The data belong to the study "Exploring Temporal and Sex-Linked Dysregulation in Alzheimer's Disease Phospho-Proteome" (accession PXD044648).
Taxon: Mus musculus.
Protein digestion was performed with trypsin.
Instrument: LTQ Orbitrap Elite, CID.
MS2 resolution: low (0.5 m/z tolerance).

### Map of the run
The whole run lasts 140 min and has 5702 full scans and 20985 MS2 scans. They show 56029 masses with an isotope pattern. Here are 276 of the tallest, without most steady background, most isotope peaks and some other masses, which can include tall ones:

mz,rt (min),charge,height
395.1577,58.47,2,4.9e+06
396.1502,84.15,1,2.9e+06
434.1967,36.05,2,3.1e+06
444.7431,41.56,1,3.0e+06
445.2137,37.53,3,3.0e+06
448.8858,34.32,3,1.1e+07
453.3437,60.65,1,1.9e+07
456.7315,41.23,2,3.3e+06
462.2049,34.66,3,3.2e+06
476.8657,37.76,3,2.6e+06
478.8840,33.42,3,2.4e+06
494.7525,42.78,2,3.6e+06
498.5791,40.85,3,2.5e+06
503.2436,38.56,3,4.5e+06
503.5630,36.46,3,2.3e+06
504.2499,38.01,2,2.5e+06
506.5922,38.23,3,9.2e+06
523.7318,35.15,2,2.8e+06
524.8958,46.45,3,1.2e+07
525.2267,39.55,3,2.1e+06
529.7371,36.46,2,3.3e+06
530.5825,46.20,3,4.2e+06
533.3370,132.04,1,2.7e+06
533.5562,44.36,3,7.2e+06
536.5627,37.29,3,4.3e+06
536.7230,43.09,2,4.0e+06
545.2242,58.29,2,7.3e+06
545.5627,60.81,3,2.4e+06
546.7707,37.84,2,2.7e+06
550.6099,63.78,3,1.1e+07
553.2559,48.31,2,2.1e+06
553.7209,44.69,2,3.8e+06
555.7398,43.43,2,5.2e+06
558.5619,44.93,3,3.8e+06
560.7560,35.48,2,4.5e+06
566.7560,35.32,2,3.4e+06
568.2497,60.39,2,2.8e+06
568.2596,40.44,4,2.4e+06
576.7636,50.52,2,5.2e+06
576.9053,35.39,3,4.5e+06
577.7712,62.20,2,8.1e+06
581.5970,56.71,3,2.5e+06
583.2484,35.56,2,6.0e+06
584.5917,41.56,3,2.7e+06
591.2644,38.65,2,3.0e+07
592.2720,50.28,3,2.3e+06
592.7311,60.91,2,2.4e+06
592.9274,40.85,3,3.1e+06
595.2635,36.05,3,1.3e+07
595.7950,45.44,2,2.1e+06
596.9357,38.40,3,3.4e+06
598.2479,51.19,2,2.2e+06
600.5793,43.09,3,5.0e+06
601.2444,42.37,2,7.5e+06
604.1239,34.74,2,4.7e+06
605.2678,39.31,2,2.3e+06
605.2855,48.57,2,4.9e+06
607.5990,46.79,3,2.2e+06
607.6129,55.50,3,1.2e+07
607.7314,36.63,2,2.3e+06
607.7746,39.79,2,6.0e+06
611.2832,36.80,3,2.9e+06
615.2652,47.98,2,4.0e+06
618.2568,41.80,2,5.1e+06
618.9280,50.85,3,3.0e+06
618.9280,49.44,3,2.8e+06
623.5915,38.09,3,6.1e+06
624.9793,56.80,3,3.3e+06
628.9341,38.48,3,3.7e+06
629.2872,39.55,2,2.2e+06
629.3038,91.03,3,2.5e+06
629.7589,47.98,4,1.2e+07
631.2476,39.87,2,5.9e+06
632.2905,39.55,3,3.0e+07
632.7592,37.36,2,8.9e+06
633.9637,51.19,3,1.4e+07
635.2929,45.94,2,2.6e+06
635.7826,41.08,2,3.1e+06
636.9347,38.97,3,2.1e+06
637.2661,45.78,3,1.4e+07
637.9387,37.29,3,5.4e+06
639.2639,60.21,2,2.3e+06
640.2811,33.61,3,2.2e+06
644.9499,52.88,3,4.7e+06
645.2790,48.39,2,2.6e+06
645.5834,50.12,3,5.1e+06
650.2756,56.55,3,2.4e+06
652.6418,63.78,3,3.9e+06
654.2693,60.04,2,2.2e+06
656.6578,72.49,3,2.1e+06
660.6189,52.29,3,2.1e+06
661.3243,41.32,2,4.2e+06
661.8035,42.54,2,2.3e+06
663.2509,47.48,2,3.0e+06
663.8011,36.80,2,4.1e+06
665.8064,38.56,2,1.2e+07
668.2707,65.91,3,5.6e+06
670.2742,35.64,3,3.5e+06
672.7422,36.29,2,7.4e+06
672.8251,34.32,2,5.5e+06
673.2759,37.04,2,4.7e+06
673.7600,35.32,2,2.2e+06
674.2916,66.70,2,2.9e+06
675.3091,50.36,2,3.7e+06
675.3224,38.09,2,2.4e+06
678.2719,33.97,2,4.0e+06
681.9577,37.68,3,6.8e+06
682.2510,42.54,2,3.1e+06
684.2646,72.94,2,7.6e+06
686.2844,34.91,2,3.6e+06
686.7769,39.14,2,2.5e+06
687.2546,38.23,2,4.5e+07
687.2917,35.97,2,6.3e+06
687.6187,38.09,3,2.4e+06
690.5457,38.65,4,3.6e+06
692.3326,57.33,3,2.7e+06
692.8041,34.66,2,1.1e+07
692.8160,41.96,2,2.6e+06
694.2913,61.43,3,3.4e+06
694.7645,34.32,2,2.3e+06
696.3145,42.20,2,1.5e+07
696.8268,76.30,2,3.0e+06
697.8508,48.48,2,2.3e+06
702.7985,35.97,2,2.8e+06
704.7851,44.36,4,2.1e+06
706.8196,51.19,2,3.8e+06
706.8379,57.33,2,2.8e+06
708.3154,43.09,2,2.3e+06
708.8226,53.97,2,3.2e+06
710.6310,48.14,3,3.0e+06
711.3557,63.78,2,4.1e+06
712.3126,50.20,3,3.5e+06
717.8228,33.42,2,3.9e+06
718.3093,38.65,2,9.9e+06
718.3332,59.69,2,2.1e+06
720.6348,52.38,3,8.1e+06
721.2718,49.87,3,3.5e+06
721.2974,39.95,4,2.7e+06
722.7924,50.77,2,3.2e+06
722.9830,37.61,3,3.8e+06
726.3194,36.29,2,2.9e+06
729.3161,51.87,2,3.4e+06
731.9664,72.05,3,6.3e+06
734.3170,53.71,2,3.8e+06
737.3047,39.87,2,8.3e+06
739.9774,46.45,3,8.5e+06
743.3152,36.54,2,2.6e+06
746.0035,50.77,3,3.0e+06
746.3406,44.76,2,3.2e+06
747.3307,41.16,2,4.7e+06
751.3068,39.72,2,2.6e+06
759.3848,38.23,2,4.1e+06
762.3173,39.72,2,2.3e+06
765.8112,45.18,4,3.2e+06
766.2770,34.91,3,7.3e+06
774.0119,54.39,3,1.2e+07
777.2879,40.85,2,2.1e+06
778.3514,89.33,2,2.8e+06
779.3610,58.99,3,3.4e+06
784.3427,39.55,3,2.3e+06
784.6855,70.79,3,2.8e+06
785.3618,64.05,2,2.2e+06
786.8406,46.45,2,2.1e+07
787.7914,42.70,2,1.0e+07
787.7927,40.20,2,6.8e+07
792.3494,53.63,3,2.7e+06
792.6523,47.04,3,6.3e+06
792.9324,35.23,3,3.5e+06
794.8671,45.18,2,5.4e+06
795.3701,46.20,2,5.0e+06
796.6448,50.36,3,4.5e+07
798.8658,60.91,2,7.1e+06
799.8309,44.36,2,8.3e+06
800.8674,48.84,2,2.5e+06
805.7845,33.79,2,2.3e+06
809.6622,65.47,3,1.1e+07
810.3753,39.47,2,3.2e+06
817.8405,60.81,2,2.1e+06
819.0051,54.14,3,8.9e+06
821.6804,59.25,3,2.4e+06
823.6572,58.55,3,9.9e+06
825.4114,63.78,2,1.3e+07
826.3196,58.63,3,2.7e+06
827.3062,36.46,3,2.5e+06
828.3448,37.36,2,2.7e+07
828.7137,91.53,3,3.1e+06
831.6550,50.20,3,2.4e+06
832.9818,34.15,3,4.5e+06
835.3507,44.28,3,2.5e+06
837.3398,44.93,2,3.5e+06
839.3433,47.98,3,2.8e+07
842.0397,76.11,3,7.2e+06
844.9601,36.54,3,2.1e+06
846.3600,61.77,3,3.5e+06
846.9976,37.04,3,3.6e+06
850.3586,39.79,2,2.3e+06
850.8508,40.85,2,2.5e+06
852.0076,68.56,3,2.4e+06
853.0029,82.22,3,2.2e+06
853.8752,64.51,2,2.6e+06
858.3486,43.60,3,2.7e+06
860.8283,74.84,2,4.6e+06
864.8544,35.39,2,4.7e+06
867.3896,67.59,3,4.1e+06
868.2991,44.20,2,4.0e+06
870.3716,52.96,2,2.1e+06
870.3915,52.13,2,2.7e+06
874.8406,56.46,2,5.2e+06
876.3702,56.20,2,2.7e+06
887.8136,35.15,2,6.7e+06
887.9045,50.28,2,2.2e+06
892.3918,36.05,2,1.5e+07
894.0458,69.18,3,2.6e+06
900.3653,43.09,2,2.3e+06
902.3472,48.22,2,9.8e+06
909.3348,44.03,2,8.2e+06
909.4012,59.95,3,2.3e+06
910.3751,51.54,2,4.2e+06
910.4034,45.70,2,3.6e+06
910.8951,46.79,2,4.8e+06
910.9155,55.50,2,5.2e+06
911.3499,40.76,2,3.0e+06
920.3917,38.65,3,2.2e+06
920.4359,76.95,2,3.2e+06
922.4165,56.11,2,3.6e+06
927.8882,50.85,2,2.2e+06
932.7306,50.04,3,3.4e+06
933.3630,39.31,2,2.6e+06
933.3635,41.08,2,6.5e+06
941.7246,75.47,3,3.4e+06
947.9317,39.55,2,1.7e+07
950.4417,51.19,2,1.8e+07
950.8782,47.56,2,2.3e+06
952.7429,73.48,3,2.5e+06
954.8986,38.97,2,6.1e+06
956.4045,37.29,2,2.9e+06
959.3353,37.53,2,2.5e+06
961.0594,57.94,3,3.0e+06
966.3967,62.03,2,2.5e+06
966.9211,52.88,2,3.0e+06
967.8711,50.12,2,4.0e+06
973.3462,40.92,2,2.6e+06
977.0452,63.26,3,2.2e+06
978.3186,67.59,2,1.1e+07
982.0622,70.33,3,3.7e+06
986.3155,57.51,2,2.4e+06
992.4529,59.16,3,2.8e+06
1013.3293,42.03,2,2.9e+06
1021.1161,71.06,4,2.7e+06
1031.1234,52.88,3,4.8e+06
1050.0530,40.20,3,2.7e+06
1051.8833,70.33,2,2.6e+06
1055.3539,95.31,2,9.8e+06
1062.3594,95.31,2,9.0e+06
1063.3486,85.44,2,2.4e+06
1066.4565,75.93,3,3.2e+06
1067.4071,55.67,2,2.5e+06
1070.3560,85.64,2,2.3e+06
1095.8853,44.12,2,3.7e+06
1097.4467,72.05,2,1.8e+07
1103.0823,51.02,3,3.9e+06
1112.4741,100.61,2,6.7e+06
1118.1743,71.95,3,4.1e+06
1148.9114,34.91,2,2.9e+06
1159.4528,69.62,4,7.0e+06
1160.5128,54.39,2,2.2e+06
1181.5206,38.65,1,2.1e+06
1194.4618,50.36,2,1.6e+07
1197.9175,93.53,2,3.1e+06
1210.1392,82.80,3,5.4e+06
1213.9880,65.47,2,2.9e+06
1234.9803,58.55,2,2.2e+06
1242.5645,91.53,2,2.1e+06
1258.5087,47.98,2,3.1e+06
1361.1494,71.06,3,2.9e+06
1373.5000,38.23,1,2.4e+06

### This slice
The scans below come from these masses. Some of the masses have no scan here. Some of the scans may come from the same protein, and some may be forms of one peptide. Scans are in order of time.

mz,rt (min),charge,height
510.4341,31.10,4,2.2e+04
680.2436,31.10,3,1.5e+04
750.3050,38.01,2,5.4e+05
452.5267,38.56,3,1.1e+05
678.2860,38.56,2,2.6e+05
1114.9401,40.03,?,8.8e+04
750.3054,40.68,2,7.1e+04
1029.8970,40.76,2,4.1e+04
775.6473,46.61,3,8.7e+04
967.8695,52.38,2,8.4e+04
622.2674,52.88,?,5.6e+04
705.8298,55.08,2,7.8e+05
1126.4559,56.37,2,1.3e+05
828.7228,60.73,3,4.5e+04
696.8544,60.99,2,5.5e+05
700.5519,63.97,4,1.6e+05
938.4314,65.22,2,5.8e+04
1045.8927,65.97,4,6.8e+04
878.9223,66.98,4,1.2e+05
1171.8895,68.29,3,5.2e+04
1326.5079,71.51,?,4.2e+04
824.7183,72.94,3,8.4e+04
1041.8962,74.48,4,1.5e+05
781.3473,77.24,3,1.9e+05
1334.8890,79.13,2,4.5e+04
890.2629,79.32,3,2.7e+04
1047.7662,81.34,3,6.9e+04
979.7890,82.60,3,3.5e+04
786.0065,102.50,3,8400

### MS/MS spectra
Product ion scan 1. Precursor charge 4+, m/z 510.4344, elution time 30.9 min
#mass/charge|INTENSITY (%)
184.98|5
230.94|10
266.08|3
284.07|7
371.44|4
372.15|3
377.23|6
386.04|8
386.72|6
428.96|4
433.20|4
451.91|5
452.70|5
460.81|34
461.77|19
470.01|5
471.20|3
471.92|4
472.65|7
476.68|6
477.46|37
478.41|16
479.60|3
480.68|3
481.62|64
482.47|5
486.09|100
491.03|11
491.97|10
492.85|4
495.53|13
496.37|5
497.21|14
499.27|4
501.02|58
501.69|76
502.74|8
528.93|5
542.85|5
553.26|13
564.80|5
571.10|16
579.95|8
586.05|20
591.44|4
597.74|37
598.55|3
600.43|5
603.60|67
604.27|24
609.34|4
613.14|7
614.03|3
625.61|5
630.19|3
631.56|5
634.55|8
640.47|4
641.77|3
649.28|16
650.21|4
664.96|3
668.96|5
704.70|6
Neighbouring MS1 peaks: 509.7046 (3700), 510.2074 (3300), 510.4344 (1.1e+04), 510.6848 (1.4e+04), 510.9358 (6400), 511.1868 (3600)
Peptide call: DDSHSAEDS[+79.9663]EDEKDDHK
Probability correct: 95%
Other candidates: nothing close
What each peak is:
* 230.94 = b2
* 486.09 = parent-H3PO4^4+
* 497.21 = y4-NH3
* 586.05 = b15^3+ or b11-H3PO4^2+
* 603.60 = y15^3+
* 613.14 = b6
* 614.03 = b6 isotope
* 634.55 = b11^2+
* 649.28 = y10^2+

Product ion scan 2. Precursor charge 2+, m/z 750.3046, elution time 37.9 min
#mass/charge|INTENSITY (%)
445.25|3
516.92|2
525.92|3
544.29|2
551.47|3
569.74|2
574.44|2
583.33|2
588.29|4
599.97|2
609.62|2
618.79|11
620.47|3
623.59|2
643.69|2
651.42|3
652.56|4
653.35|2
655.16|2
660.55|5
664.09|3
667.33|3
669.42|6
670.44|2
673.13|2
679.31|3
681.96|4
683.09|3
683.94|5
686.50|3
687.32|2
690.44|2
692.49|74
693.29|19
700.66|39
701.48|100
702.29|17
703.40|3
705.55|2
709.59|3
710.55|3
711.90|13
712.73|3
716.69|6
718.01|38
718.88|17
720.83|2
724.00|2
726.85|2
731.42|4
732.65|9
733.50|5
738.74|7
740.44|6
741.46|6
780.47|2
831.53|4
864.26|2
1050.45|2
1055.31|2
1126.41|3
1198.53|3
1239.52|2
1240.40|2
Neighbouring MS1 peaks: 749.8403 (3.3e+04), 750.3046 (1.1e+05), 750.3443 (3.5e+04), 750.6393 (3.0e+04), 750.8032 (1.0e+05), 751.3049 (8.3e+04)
Peptide call: HM[+15.9949]QMS[+79.9663]SQEALNK
Probability correct: 35%
Other candidates: HMQM[+15.9949]SS[+79.9663]QEALNK (confidence 35%); HM[+15.9949]QMSS[+79.9663]QEALNK (confidence 25%)
The fragments leave the site open.
What each peak is under the best match:
* 445.25 = y4
* 681.96 = y11^2+
* 701.48 = parent-H3PO4^2+
* 741.46 = parent-H2O^2+
* 1055.31 = b8
* 1126.41 = b9
* 1198.53 = y10-NH3
* 1239.52 = b10
* 1240.40 = b10 isotope

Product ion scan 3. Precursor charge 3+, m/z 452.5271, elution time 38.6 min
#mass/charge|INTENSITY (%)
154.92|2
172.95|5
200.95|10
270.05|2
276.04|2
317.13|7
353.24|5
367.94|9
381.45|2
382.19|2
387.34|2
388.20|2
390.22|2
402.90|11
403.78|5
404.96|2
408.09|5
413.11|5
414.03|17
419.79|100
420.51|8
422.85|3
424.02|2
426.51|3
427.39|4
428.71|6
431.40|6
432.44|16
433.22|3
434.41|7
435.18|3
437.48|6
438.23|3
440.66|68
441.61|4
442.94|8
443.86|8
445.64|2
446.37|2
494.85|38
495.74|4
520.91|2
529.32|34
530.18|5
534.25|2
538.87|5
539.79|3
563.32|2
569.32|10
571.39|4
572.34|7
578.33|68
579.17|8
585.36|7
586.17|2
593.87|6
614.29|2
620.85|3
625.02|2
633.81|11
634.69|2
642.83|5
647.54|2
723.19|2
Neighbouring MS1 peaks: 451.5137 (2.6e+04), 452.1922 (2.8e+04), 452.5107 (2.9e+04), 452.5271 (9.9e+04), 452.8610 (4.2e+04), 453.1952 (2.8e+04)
Peptide call: AES[+79.9663]PEEVAC[+57.0215]RK
Probability correct: 99%
Other candidates: nothing close
What each peak is:
* 172.95 = a2
* 200.95 = b2
* 317.13 = y5^2+
* 367.94 = b3
* 419.79 = parent-H3PO4^3+
* 494.85 = y8^2+
* 529.32 = y9-H3PO4^2+
* 569.32 = y9-H2O^2+
* 578.33 = y9^2+
* 633.81 = y10-H2O^2+
* 642.83 = y10^2+

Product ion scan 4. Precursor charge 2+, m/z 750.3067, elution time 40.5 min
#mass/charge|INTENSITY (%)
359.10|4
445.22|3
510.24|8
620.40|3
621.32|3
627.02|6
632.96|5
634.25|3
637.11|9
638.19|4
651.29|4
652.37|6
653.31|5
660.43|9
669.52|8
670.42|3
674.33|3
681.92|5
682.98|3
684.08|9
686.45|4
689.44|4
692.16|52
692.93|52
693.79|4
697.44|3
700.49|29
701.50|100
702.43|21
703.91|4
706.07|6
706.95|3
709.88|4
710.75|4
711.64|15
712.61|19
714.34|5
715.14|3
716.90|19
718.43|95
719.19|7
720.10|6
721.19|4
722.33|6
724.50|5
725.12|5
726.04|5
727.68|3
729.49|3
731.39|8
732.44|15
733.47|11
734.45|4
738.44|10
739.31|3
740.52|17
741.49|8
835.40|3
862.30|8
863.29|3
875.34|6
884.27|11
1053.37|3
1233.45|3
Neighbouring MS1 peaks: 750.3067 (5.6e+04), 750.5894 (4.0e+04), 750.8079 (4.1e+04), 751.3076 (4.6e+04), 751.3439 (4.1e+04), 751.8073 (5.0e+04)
Peptide call: HMQM[+15.9949]S[+79.9663]SQEALNK
Probability correct: 65%
Other candidates: HM[+15.9949]QMS[+79.9663]SQEALNK (confidence 15%); HM[+15.9949]QMSS[+79.9663]QEALNK (confidence 5%)
The fragments leave the site open.
What each peak is under the best match:
* 445.22 = y4
* 700.49 = b6-H3PO4
* 701.50 = parent-H3PO4^2+

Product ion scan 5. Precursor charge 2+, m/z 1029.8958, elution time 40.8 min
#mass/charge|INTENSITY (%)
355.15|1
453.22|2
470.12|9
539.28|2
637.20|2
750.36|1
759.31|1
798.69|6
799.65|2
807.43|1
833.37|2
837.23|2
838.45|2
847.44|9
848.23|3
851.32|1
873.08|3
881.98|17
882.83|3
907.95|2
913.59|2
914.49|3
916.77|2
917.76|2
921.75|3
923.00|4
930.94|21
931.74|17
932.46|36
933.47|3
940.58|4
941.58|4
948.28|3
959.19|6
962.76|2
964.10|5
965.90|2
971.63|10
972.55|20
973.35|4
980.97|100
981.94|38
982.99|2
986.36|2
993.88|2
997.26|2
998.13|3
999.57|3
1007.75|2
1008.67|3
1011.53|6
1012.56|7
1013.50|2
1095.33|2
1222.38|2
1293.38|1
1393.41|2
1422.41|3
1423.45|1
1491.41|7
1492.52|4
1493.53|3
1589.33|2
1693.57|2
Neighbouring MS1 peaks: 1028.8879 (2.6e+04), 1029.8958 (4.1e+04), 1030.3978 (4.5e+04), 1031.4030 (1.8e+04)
Peptide call: TPS[+79.9663]PKEEDEEAES[+79.9663]PPEK
Probability correct: 95%
Other candidates: nothing close
What each peak is:
* 470.12 = y4
* 539.28 = y5-H3PO4
* 837.23 = y7
* 847.44 = y14^2+
* 881.98 = y15-H3PO4^2+
* 930.94 = y15^2+
* 948.28 = y8-H2O
* 980.97 = parent-H3PO4^2+
* 1422.41 = b12
* 1423.45 = b12 isotope
* 1491.41 = b13-H3PO4
* 1492.52 = b13-H3PO4 isotope

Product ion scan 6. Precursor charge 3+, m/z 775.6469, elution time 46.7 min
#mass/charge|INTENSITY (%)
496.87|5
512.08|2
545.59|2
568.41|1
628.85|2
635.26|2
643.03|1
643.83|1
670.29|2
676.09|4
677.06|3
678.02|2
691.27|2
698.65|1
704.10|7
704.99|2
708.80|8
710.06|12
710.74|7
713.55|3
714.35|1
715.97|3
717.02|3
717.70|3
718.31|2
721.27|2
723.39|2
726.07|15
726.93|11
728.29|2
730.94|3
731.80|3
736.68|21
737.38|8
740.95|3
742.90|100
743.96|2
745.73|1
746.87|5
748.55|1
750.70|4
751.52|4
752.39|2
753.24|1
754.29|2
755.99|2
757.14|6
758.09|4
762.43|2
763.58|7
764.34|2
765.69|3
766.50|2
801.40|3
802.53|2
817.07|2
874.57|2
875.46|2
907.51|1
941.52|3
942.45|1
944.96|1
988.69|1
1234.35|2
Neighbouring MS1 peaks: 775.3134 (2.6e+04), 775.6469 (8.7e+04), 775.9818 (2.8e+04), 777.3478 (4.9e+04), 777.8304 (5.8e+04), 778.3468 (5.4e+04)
Peptide call: no reliable match

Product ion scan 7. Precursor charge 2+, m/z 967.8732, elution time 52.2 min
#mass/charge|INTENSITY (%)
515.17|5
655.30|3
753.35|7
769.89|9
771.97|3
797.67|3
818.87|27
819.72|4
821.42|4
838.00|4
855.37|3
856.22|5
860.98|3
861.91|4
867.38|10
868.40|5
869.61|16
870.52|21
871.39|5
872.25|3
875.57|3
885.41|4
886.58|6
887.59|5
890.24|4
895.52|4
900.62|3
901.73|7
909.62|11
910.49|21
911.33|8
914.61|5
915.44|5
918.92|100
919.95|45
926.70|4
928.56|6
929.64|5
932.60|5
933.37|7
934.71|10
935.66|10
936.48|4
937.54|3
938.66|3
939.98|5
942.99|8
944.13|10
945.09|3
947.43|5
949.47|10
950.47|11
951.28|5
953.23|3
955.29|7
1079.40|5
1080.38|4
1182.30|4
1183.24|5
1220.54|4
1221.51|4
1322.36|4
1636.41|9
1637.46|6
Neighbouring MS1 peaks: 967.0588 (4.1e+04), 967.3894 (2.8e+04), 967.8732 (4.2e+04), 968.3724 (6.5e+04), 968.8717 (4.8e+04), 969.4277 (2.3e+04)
Peptide call: NAIPS[+79.9663]DSEADS[+79.9663]DTEVPK
Probability correct: 30%
Other candidates: NAIPSDS[+79.9663]EADS[+79.9663]DTEVPK (confidence 25%); NAIPS[+79.9663]DSEADSDT[+79.9663]EVPK (confidence 20%); NAIPSDS[+79.9663]EADSDT[+79.9663]EVPK (confidence 15%)
The fragments leave the site open.
What each peak is under the best match:
* 769.89 = y14-H3PO4^2+
* 818.87 = y14^2+
* 855.37 = y7
* 861.91 = y16-H3PO4^2+
* 867.38 = b9-H3PO4
* 868.40 = b9-H3PO4 isotope
* 918.92 = parent-H3PO4^2+
* 947.43 = b9-H2O
* 1636.41 = y14
* 1637.46 = y14 isotope

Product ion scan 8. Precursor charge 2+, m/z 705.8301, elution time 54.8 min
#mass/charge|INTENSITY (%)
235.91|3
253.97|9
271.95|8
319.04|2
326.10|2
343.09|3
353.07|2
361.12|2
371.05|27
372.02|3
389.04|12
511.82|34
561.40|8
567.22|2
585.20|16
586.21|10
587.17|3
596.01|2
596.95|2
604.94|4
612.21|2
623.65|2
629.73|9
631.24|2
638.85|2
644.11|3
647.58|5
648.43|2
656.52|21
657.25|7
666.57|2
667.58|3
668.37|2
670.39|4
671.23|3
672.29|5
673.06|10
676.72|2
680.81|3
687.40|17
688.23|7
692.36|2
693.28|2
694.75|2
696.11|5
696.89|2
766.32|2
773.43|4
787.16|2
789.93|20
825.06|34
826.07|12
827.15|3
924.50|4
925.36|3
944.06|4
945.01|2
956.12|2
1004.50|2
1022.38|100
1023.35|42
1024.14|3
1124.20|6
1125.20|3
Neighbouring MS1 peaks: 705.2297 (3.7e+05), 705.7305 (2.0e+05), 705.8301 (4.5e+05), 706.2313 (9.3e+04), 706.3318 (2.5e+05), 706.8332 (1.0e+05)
Peptide call: DSSVPGS[+79.9663]PSSIVAK
Probability correct: 80%
Other candidates: DSSVPGSPSS[+79.9663]IVAK (confidence 5%)
The fragments leave the site open.
What each peak is under the best match:
* 271.95 = b3-H2O
* 361.12 = a4
* 371.05 = b4-H2O
* 372.02 = b4-H2O isotope
* 389.04 = b4
* 511.82 = y10^2+
* 561.40 = y11^2+
* 604.94 = y12^2+
* 612.21 = b7-H3PO4
* 692.36 = b7-H2O
* 924.50 = y10-H3PO4
* 1004.50 = y10-H2O
* 1022.38 = y10
* 1023.35 = y10 isotope

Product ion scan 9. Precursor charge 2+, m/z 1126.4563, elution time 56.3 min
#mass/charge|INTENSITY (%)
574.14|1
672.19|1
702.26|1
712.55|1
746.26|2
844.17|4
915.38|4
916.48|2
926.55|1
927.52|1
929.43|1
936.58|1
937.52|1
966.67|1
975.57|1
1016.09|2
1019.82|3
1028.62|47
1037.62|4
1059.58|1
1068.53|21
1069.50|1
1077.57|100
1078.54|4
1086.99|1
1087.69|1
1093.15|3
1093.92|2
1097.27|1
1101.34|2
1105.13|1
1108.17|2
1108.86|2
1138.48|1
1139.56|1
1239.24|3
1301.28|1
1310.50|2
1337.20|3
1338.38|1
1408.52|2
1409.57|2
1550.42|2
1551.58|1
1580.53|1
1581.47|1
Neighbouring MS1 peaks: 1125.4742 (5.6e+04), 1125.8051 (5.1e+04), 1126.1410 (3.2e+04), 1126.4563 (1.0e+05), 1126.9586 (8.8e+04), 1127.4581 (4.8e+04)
Peptide call: FGEAVVVGRPGS[+79.9663]GDGDSDQS[+79.9663]R
Probability correct: 45%
Other candidates: FGEAVVVGRPGS[+79.9663]GDGDS[+79.9663]DQSR (confidence 45%)
The fragments leave the site open.
What each peak is under the best match:
* 574.14 = y5-H3PO4
* 746.26 = y7-H3PO4
* 844.17 = y7
* 915.38 = b9
* 916.48 = b9 isotope
* 1016.09 = y9
* 1077.57 = parent-H3PO4^2+
* 1138.48 = b12-H3PO4
* 1139.56 = b12-H3PO4 isotope
* 1239.24 = y12-H3PO4
* 1310.50 = b14-H3PO4
* 1337.20 = y12
* 1338.38 = y12 isotope
* 1408.52 = b14
* 1409.57 = b14 isotope

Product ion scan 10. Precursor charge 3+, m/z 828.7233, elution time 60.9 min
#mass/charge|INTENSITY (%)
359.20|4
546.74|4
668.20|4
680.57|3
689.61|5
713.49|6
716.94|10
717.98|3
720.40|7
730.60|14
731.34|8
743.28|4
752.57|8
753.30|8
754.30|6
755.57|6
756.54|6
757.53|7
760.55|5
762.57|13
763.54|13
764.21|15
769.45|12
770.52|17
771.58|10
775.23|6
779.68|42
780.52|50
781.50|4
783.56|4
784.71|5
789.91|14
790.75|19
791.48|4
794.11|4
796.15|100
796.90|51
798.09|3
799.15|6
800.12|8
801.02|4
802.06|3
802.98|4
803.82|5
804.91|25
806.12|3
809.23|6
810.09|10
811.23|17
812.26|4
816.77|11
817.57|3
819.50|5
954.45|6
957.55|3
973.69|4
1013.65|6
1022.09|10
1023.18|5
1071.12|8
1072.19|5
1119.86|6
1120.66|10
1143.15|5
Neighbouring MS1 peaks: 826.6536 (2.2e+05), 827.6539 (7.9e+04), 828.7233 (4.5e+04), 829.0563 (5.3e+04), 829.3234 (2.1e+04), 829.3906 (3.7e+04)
Peptide call: LDNVGETRS[+79.9663]PQDRS[+79.9663]PILAEVK
Probability correct: 90%
Other candidates: LDNVGET[+79.9663]RSPQDRS[+79.9663]PILAEVK (confidence 5%)
The fragments leave the site open.
What each peak is under the best match:
* 716.94 = y12^2+
* 769.45 = y7
* 796.15 = parent-H3PO4^3+
* 800.12 = y13^2+
* 1022.09 = y17^2+
* 1071.12 = b19-H3PO4^2+

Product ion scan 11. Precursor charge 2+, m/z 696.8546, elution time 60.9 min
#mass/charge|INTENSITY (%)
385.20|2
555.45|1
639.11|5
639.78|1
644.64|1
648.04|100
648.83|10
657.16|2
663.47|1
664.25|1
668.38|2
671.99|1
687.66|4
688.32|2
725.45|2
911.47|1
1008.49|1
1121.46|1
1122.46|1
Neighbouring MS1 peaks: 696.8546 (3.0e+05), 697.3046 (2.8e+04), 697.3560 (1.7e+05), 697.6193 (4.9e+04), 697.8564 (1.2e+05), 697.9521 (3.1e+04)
Peptide call: RS[+79.9663]ASADNLILPR
Probability correct: 45%
Other candidates: RSAS[+79.9663]ADNLILPR (confidence 40%)
The fragments leave the site open.
What each peak is under the best match:
* 385.20 = y3
* 648.04 = parent-H3PO4^2+
* 687.66 = parent-H2O^2+
* 1121.46 = b10
* 1122.46 = b10 isotope

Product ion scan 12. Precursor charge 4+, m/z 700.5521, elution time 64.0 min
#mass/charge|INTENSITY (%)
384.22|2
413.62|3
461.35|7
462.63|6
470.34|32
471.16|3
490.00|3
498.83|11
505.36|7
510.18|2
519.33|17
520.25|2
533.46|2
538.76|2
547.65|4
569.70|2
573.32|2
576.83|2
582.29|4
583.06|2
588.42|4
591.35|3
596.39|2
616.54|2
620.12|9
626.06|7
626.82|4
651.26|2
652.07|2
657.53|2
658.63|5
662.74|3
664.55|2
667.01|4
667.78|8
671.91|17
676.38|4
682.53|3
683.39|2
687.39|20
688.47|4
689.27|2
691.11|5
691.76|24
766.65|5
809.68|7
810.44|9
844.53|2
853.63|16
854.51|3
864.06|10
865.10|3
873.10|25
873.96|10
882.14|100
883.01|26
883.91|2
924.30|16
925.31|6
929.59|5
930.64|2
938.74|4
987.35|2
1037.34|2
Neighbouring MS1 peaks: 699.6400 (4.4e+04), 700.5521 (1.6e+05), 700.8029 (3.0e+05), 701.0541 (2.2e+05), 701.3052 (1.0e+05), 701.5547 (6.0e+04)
Peptide call: RSAS[+79.9663]PDDDLGSSNWEAADLGNEERK
Probability correct: 75%
Other candidates: RS[+79.9663]ASPDDDLGSSNWEAADLGNEERK (confidence 15%)
The fragments leave the site open.
What each peak is under the best match:
* 384.22 = b4-H3PO4
* 470.34 = b9-H3PO4^2+
* 498.83 = b10-H3PO4^2+
* 519.33 = b9^2+
* 691.76 = b13^2+
* 853.63 = y15^2+
* 873.10 = y16-H2O^2+
* 882.14 = y16^2+
* 924.30 = b8
* 925.31 = b8 isotope
* 1037.34 = b9

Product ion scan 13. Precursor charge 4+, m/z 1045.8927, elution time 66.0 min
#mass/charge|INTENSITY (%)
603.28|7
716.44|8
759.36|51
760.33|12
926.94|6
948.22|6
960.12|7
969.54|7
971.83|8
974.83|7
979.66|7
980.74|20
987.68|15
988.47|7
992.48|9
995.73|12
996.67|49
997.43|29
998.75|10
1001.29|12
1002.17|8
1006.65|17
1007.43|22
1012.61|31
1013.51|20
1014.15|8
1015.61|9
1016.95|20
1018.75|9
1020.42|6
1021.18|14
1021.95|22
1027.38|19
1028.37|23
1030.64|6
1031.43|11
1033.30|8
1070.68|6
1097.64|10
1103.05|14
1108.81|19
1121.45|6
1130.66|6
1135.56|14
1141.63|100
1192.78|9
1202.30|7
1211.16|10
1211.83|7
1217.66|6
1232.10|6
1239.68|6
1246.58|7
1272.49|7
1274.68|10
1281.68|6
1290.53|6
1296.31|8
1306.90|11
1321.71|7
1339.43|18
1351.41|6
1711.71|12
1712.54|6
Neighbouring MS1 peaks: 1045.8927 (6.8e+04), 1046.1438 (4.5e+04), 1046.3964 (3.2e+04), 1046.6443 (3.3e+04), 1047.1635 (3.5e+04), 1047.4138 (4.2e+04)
Peptide call: no peptide assigned

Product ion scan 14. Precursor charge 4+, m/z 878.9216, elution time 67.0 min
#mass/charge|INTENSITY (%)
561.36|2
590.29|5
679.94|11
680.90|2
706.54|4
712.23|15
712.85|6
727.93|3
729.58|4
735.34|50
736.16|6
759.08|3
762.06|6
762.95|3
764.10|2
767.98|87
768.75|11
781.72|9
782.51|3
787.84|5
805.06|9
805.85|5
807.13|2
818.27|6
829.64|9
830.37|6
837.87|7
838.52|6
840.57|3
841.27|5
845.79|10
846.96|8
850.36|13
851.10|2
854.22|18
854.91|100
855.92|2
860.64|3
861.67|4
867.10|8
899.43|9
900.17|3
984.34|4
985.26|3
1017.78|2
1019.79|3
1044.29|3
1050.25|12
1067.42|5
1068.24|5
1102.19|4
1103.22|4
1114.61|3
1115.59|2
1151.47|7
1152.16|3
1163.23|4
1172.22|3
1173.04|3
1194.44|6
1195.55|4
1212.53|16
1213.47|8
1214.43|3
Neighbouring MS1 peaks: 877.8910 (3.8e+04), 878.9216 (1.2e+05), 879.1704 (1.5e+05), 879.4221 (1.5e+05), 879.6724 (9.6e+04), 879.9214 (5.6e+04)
Peptide call: TPS[+79.9663]PPEEPSPLPS[+79.9663]PTASPNHTLAPASPAPVRPR
Probability correct: 25%
Other candidates: TPS[+79.9663]PPEEPSPLPSPTAS[+79.9663]PNHTLAPASPAPVRPR (confidence 20%); T[+79.9663]PSPPEEPSPLPS[+79.9663]PTASPNHTLAPASPAPVRPR (confidence 15%); T[+79.9663]PSPPEEPSPLPSPTAS[+79.9663]PNHTLAPASPAPVRPR (confidence 10%)
The fragments leave the site open.
What each peak is under the best match:
* 679.94 = y20^3+
* 767.98 = y22^3+
* 818.27 = b7
* 854.91 = parent-H3PO4^4+
* 899.43 = y26^3+
* 1050.25 = y30^3+
* 1114.61 = b11-H3PO4
* 1115.59 = b11-H3PO4 isotope
* 1212.53 = b11
* 1213.47 = b11 isotope

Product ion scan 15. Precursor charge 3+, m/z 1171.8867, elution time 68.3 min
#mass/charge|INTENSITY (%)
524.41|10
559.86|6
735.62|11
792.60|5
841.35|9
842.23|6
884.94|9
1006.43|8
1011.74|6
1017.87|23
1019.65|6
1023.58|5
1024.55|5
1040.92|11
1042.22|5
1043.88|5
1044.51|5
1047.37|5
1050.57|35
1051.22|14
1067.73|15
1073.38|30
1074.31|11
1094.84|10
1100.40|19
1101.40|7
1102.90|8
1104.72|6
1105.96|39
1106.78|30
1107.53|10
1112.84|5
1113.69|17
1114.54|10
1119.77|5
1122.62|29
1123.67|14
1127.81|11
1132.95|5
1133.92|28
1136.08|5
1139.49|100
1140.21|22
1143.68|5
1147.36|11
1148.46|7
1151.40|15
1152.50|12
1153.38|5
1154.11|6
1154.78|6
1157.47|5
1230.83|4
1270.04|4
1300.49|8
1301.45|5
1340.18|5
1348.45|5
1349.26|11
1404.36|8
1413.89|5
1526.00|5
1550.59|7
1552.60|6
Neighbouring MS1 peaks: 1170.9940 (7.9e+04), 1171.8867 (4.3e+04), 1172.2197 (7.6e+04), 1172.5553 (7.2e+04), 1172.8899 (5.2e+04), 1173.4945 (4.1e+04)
Peptide call: T[+79.9663]PSPPEEPSPLPS[+79.9663]PTASPN[+0.9840]HTLAPASPAPVRPR
Probability correct: 70%
Other candidates: nothing close
What each peak is:
* 524.41 = y10^2+
* 559.86 = y11^2+
* 792.60 = y7
* 841.35 = y16^2+
* 884.94 = y17^2+
* 1017.87 = y29^3+ or y30-H3PO4^3+
* 1019.65 = y20^2+
* 1050.57 = y30^3+
* 1139.49 = parent-H3PO4^3+
* 1151.40 = y22^2+
* 1300.49 = y25^2+
* 1404.36 = y27-H2O^2+
* 1526.00 = y30-H3PO4^2+

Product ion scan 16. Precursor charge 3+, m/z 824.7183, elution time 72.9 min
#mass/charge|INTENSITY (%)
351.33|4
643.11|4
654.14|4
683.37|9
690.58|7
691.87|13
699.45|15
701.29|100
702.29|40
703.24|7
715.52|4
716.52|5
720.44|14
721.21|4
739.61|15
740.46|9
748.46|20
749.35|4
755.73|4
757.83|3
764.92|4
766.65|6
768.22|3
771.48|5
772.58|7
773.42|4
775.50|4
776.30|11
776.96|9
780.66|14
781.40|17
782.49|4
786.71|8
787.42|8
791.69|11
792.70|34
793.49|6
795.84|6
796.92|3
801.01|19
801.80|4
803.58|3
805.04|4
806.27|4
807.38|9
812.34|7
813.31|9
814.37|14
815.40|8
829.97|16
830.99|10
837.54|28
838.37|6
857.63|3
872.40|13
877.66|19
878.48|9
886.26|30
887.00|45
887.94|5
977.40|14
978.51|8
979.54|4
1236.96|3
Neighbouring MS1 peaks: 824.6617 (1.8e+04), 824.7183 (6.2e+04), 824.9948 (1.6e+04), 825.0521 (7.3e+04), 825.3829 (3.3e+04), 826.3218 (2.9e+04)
Peptide call: QNSATERADS[+79.9663]IEIYIPEAQTR
Probability correct: 60%
Other candidates: QNS[+79.9663]ATERADSIEIYIPEAQTR (confidence 25%); QNSAT[+79.9663]ERADSIEIYIPEAQTR (confidence 5%)
The fragments leave the site open.
What each peak is under the best match:
* 351.33 = y6^2+
* 643.11 = b12-H3PO4^2+
* 691.87 = b12^2+
* 699.45 = b13-H3PO4^2+
* 701.29 = y6
* 702.29 = y6 isotope
* 739.61 = b13-H2O^2+ or b13-NH3^2+
* 748.46 = b13^2+
* 787.42 = b7
* 814.37 = y7
* 815.40 = y7 isotope
* 829.97 = b14^2+
* 837.54 = b15-H3PO4^2+
* 872.40 = y15-H3PO4^2+
* 886.26 = b15^2+ or b16-H3PO4^2+
* 977.40 = y8
* 978.51 = y8 isotope

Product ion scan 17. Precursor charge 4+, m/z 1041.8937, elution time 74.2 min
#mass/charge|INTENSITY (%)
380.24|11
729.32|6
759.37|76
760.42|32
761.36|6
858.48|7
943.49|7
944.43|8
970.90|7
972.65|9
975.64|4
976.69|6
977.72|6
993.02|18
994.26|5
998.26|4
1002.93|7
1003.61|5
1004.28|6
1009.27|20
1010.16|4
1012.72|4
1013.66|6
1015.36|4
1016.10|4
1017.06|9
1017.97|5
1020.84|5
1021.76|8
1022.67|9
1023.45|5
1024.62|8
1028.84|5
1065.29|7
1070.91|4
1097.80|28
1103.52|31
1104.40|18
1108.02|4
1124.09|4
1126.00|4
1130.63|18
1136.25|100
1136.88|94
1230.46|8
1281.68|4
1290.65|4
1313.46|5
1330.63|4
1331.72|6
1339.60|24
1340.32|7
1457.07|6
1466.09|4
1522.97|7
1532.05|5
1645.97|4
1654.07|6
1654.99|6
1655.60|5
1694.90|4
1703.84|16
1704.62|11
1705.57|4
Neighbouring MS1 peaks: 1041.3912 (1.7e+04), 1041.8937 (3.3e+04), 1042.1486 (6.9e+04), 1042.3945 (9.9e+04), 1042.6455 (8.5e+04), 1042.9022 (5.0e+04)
Peptide call: EETEYEYS[+79.9663]GS[+79.9663]EEEDDSHGEEGEPSSIMNVPGESTLR
Probability correct: 10%
Other candidates: EETEYEYS[+79.9663]GSEEEDDS[+79.9663]HGEEGEPSSIMNVPGESTLR (confidence 10%); EETEYEYSGS[+79.9663]EEEDDS[+79.9663]HGEEGEPSSIMNVPGESTLR (confidence 10%)
The fragments leave the site open.
What each peak is under the best match:
* 380.24 = y7^2+
* 759.37 = y7
* 760.42 = y7 isotope
* 858.48 = y8
* 944.43 = b7
* 972.65 = y9
* 1103.52 = y10
* 1104.40 = y10 isotope
* 1290.65 = b22-H3PO4^2+
* 1339.60 = b22^2+
* 1466.09 = b25-H2O^2+
* 1654.07 = b28^2+
* 1703.84 = b29^2+

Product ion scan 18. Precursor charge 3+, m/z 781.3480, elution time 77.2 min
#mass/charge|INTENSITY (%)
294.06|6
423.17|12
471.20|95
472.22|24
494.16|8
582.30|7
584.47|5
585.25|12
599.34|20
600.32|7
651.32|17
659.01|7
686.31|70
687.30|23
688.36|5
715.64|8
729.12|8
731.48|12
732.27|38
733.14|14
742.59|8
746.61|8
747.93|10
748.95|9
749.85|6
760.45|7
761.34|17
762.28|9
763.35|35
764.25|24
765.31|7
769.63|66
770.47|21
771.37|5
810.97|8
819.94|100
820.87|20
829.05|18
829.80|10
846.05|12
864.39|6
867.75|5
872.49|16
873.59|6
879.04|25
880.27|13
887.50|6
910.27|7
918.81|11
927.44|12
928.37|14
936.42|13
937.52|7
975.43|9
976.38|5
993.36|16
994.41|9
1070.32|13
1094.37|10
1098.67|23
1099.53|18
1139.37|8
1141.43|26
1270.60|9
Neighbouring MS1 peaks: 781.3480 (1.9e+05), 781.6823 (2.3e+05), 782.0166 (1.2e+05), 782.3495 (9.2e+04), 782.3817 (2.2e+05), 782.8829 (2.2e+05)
Peptide call: YSSC[+57.0215]S[+79.9663]TIFLDDSTVSQPNLK
Probability correct: 25%
Other candidates: YS[+79.9663]SC[+57.0215]STIFLDDSTVSQPNLK (confidence 25%); YSS[+79.9663]C[+57.0215]STIFLDDSTVSQPNLK (confidence 25%); YSSC[+57.0215]ST[+79.9663]IFLDDSTVSQPNLK (confidence 15%)
The fragments leave the site open.
What each peak is under the best match:
* 471.20 = y4
* 472.22 = y4 isotope
* 582.30 = y5-NH3
* 599.34 = y5
* 600.32 = y5 isotope
* 659.01 = y12^2+
* 686.31 = y6
* 687.30 = y6 isotope
* 729.12 = b12^2+
* 732.27 = y13^2+
* 819.94 = b14-H2O^2+
* 829.05 = b14^2+
* 872.49 = b15^2+
* 879.04 = b7
* 887.50 = b16-H3PO4^2+
* 927.44 = b16-H2O^2+
* 928.37 = b8-H3PO4
* 936.42 = b16^2+
* 1098.67 = b19^2+
* 1139.37 = b9

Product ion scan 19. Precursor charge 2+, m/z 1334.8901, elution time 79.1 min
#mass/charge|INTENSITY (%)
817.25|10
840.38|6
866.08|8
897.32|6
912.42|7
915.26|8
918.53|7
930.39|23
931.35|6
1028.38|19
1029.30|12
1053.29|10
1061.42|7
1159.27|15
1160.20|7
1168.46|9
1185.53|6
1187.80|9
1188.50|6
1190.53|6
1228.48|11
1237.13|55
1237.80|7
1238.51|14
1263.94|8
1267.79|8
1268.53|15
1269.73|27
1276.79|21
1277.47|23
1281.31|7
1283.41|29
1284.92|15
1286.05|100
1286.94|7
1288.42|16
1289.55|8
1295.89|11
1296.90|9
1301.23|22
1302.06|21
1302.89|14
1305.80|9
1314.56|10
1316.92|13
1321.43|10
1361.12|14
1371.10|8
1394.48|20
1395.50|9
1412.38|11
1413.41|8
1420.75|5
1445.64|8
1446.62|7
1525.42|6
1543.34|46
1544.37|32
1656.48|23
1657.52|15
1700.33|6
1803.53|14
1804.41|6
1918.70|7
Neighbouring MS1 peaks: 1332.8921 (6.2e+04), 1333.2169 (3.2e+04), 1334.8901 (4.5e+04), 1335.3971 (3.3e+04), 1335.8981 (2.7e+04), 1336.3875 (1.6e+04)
Peptide call: DS[+79.9663]GS[+79.9663]DEDFLMEDDDDSDYGSS[+79.9663]K
Probability correct: 30%
Other candidates: DS[+79.9663]GS[+79.9663]DEDFLMEDDDDSDYGS[+79.9663]SK (confidence 30%); DS[+79.9663]GS[+79.9663]DEDFLMEDDDDS[+79.9663]DYGSSK (confidence 25%)
The fragments leave the site open.
What each peak is under the best match:
* 840.38 = y8-H3PO4
* 866.08 = b7
* 915.26 = b8-H3PO4
* 1028.38 = b9-H3PO4
* 1029.30 = b9-H3PO4 isotope
* 1053.29 = y9
* 1159.27 = b10-H3PO4
* 1160.20 = b10-H3PO4 isotope
* 1168.46 = y10
* 1228.48 = y21-H3PO4^2+
* 1268.53 = y21-H2O^2+
* 1277.47 = y21^2+
* 1283.41 = y11
* 1286.05 = parent-H3PO4^2+
* 1288.42 = b11-H3PO4
* 1289.55 = b11-H3PO4 isotope
* 1314.56 = y12-H3PO4
* 1412.38 = y12
* 1413.41 = y12 isotope
* 1445.64 = y13-H3PO4
* 1446.62 = y13-H3PO4 isotope
* 1525.42 = y13-H2O
* 1543.34 = y13
* 1544.37 = y13 isotope
* 1656.48 = y14
* 1657.52 = y14 isotope
* 1803.53 = y15
* 1804.41 = y15 isotope
* 1918.70 = y16

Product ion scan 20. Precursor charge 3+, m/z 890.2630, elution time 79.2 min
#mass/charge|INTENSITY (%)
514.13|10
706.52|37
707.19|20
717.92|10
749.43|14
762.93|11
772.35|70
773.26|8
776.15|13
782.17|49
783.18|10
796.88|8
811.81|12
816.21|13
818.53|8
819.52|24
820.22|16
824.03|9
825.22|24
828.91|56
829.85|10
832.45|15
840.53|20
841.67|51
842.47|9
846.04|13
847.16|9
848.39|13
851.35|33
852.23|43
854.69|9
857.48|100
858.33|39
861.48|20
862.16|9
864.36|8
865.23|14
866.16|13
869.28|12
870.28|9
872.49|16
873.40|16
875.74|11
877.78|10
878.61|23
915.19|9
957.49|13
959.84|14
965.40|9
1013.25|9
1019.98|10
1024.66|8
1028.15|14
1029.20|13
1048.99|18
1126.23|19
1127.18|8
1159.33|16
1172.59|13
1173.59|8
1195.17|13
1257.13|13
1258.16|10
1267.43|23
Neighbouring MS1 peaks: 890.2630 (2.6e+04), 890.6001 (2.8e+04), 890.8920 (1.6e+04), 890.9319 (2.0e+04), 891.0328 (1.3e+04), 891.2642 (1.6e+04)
Peptide call: DS[+79.9663]GS[+79.9663]DEDFLMEDDDDSDYGS[+79.9663]SK
Probability correct: 30%
Other candidates: DS[+79.9663]GS[+79.9663]DEDFLMEDDDDSDYGSS[+79.9663]K (confidence 30%); DS[+79.9663]GS[+79.9663]DEDFLMEDDDDS[+79.9663]DYGSSK (confidence 20%); DS[+79.9663]GS[+79.9663]DEDFLMEDDDDSDY[+79.9663]GSSK (confidence 5%)
The fragments leave the site open.
What each peak is under the best match:
* 706.52 = y12^2+
* 772.35 = y13^2+
* 828.91 = y14^2+
* 959.84 = y16^2+
* 1013.25 = b8
* 1024.66 = y17^2+ or b17^2+
* 1126.23 = b9
* 1127.18 = b9 isotope
* 1159.33 = b10-H3PO4

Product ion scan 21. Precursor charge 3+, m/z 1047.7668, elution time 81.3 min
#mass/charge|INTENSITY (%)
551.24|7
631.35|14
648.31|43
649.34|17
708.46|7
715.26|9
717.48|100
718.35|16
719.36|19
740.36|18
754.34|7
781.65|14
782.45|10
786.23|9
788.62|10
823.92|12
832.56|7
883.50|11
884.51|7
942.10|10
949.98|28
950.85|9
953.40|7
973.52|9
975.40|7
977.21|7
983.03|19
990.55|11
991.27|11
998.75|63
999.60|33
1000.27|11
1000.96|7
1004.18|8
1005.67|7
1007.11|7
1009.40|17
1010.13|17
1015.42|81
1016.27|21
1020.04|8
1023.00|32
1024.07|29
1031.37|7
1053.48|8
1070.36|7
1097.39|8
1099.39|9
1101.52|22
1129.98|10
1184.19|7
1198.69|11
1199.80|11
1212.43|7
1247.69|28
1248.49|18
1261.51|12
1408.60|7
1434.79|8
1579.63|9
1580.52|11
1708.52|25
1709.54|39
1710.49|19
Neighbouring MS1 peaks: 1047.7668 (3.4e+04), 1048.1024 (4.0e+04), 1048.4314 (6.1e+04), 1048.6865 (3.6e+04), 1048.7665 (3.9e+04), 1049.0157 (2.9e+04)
Peptide call: [-17.0265]-QREMLLEDVGS[+79.9663]EEEPEEDDEAPFQEK
Probability correct: 90%
Other candidates: nothing close
What each peak is:
* 551.24 = y4
* 631.35 = y5-NH3
* 648.31 = y5
* 649.34 = y5 isotope
* 717.48 = y12^2+
* 719.36 = y6
* 754.34 = b6
* 883.50 = b7
* 884.51 = b7 isotope
* 1015.42 = parent-H3PO4^3+
* 1023.00 = y17^2+
* 1097.39 = b9
* 1129.98 = y19^2+
* 1198.69 = b21-H3PO4^2+
* 1212.43 = b20^2+
* 1247.69 = b21^2+
* 1579.63 = b13
* 1580.52 = b13 isotope
* 1708.52 = b14

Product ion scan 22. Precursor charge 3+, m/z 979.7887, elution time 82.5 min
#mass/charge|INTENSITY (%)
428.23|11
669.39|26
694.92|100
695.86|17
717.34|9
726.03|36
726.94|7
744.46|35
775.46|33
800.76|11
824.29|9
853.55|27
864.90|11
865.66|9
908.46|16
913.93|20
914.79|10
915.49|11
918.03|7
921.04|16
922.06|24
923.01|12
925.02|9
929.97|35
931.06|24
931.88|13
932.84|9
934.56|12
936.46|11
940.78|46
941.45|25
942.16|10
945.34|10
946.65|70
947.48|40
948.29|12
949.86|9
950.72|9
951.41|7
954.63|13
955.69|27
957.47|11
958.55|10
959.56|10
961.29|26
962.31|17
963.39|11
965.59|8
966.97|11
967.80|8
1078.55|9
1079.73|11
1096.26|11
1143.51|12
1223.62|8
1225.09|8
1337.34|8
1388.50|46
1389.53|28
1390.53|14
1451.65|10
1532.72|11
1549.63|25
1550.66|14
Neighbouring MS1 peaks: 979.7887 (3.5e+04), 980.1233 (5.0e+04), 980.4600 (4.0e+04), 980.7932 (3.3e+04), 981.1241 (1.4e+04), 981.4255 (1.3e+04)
Peptide call: QVS[+79.9663]VTNDGSQLGALVPSEC[+57.0215]GDLSDPALK
Probability correct: 60%
Other candidates: QVSVT[+79.9663]NDGSQLGALVPSEC[+57.0215]GDLSDPALK (confidence 25%)
The fragments leave the site open.
What each peak is under the best match:
* 428.23 = y4
* 694.92 = y13^2+
* 726.03 = b14^2+
* 744.46 = y14^2+
* 775.46 = b15^2+
* 800.76 = y15^2+
* 824.29 = b7
* 864.90 = y17^2+
* 915.49 = y9
* 951.41 = b9-NH3
* 1096.26 = b10
* 1337.34 = b13
* 1388.50 = y13
* 1389.53 = y13 isotope
* 1549.63 = b15
* 1550.66 = b15 isotope

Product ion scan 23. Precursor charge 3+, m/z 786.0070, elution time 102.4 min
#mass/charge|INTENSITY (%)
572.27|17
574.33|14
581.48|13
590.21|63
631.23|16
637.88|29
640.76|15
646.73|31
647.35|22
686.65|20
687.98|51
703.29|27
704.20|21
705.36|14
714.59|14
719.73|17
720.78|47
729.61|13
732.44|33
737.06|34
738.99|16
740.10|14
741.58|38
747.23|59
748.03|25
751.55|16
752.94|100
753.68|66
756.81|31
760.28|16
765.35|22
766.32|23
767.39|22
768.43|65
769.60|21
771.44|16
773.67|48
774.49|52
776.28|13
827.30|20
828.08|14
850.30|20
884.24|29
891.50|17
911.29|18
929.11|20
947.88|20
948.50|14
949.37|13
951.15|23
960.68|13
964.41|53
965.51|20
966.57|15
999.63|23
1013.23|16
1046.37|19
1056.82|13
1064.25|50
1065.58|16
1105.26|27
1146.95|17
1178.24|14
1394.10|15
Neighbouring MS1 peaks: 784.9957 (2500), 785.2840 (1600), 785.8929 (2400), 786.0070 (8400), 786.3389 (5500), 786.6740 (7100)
Peptide call: SASS[+79.9663]S[+79.9663]EELINTLNFLDEAQK
Probability correct: 25%
Other candidates: SAS[+79.9663]SS[+79.9663]EELINTLNFLDEAQK (confidence 20%); SAS[+79.9663]S[+79.9663]SEELINTLNFLDEAQK (confidence 20%); S[+79.9663]ASSS[+79.9663]EELINTLNFLDEAQK (confidence 5%)
The fragments leave the site open.
What each peak is under the best match:
* 590.21 = y5
* 631.23 = b11-H2O^2+
* 646.73 = y11^2+
* 687.98 = b12-H2O^2+
* 703.29 = y6
* 752.94 = parent-H3PO4^3+
* 827.30 = b14^2+
* 850.30 = y7
* 951.15 = b8
* 964.41 = y8
* 965.51 = y8 isotope
* 1064.25 = b9

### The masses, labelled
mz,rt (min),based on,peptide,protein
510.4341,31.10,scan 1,DDSHSAEDS[+79.9663]EDEKDDHK,Nucks1
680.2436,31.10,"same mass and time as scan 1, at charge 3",DDSHSAEDS[+79.9663]EDEKDDHK,Nucks1
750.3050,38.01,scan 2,HM[+15.9949]QMS[+79.9663]SQEALNK (site uncertain),Cacna1e
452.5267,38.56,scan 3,AES[+79.9663]PEEVAC[+57.0215]RK,Huwe1
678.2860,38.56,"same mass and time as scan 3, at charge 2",AES[+79.9663]PEEVAC[+57.0215]RK,Huwe1
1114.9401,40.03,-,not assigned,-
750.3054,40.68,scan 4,HMQM[+15.9949]S[+79.9663]SQEALNK (site uncertain),Cacna1e
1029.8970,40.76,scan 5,TPS[+79.9663]PKEEDEEAES[+79.9663]PPEK,Nucks1
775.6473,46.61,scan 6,not assigned,-
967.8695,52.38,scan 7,NAIPS[+79.9663]DSEADS[+79.9663]DTEVPK (site uncertain),Leo1
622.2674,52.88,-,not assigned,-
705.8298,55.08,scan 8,DSSVPGS[+79.9663]PSSIVAK (site uncertain),Dmtn
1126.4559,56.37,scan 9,FGEAVVVGRPGS[+79.9663]GDGDSDQS[+79.9663]R (site uncertain),Cacna1e
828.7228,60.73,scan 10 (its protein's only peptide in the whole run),LDNVGETRS[+79.9663]PQDRS[+79.9663]PILAEVK (site uncertain),Kcnh1 (rests on one peptide)
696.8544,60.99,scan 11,RS[+79.9663]ASADNLILPR (site uncertain),Ccny
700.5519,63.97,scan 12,RSAS[+79.9663]PDDDLGSSNWEAADLGNEERK (site uncertain),Smap
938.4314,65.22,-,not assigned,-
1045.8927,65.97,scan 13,not assigned,-
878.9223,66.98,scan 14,TPS[+79.9663]PPEEPSPLPS[+79.9663]PTASPNHTLAPASPAPVRPR (only a guess),"Amph, if the peptide is right"
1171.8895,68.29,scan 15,T[+79.9663]PSPPEEPSPLPS[+79.9663]PTASPN[+0.9840]HTLAPASPAPVRPR (uncertain),"Amph, if the peptide is right"
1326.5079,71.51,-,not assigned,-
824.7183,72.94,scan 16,QNSATERADS[+79.9663]IEIYIPEAQTR (site uncertain),Dlgap2
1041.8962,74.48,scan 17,EETEYEYS[+79.9663]GS[+79.9663]EEEDDSHGEEGEPSSIMNVPGESTLR (only a guess),"Mink1, if the peptide is right"
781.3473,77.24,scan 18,YSSC[+57.0215]S[+79.9663]TIFLDDSTVSQPNLK (site uncertain),Ccny
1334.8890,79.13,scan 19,DS[+79.9663]GS[+79.9663]DEDFLMEDDDDSDYGSS[+79.9663]K (site uncertain),Nucks1
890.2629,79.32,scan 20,DS[+79.9663]GS[+79.9663]DEDFLMEDDDDSDYGS[+79.9663]SK (site uncertain),Nucks1
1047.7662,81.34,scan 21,[-17.0265]-QREMLLEDVGS[+79.9663]EEEPEEDDEAPFQEK,Nucks1
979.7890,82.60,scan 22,QVS[+79.9663]VTNDGSQLGALVPSEC[+57.0215]GDLSDPALK (site uncertain),Iqsec1
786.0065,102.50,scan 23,SASS[+79.9663]S[+79.9663]EELINTLNFLDEAQK (only a guess),"Ehbp1, if the peptide is right"

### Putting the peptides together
- Scans 1, 5, 19, 20 and 21: 4 peptides of Nuclear ubiquitous casein and cyclin-dependent kinase substrate 1 (Nucks1, Q80XU3). These scans cover residues 71-87, 103-150 and 202-218 of its 234 residues.
- Scans 2, 4 and 9: 2 peptides of Voltage-dependent R-type calcium channel subunit alpha-1E (Cacna1e, Q61290). These scans cover residues 4-24 and 789-800 of its 2272 residues.
- Scans 11 and 18: 2 peptides of Cyclin-Y (Ccny, Q8BGU5). These scans cover residues 98-117 and 323-334 of its 341 residues.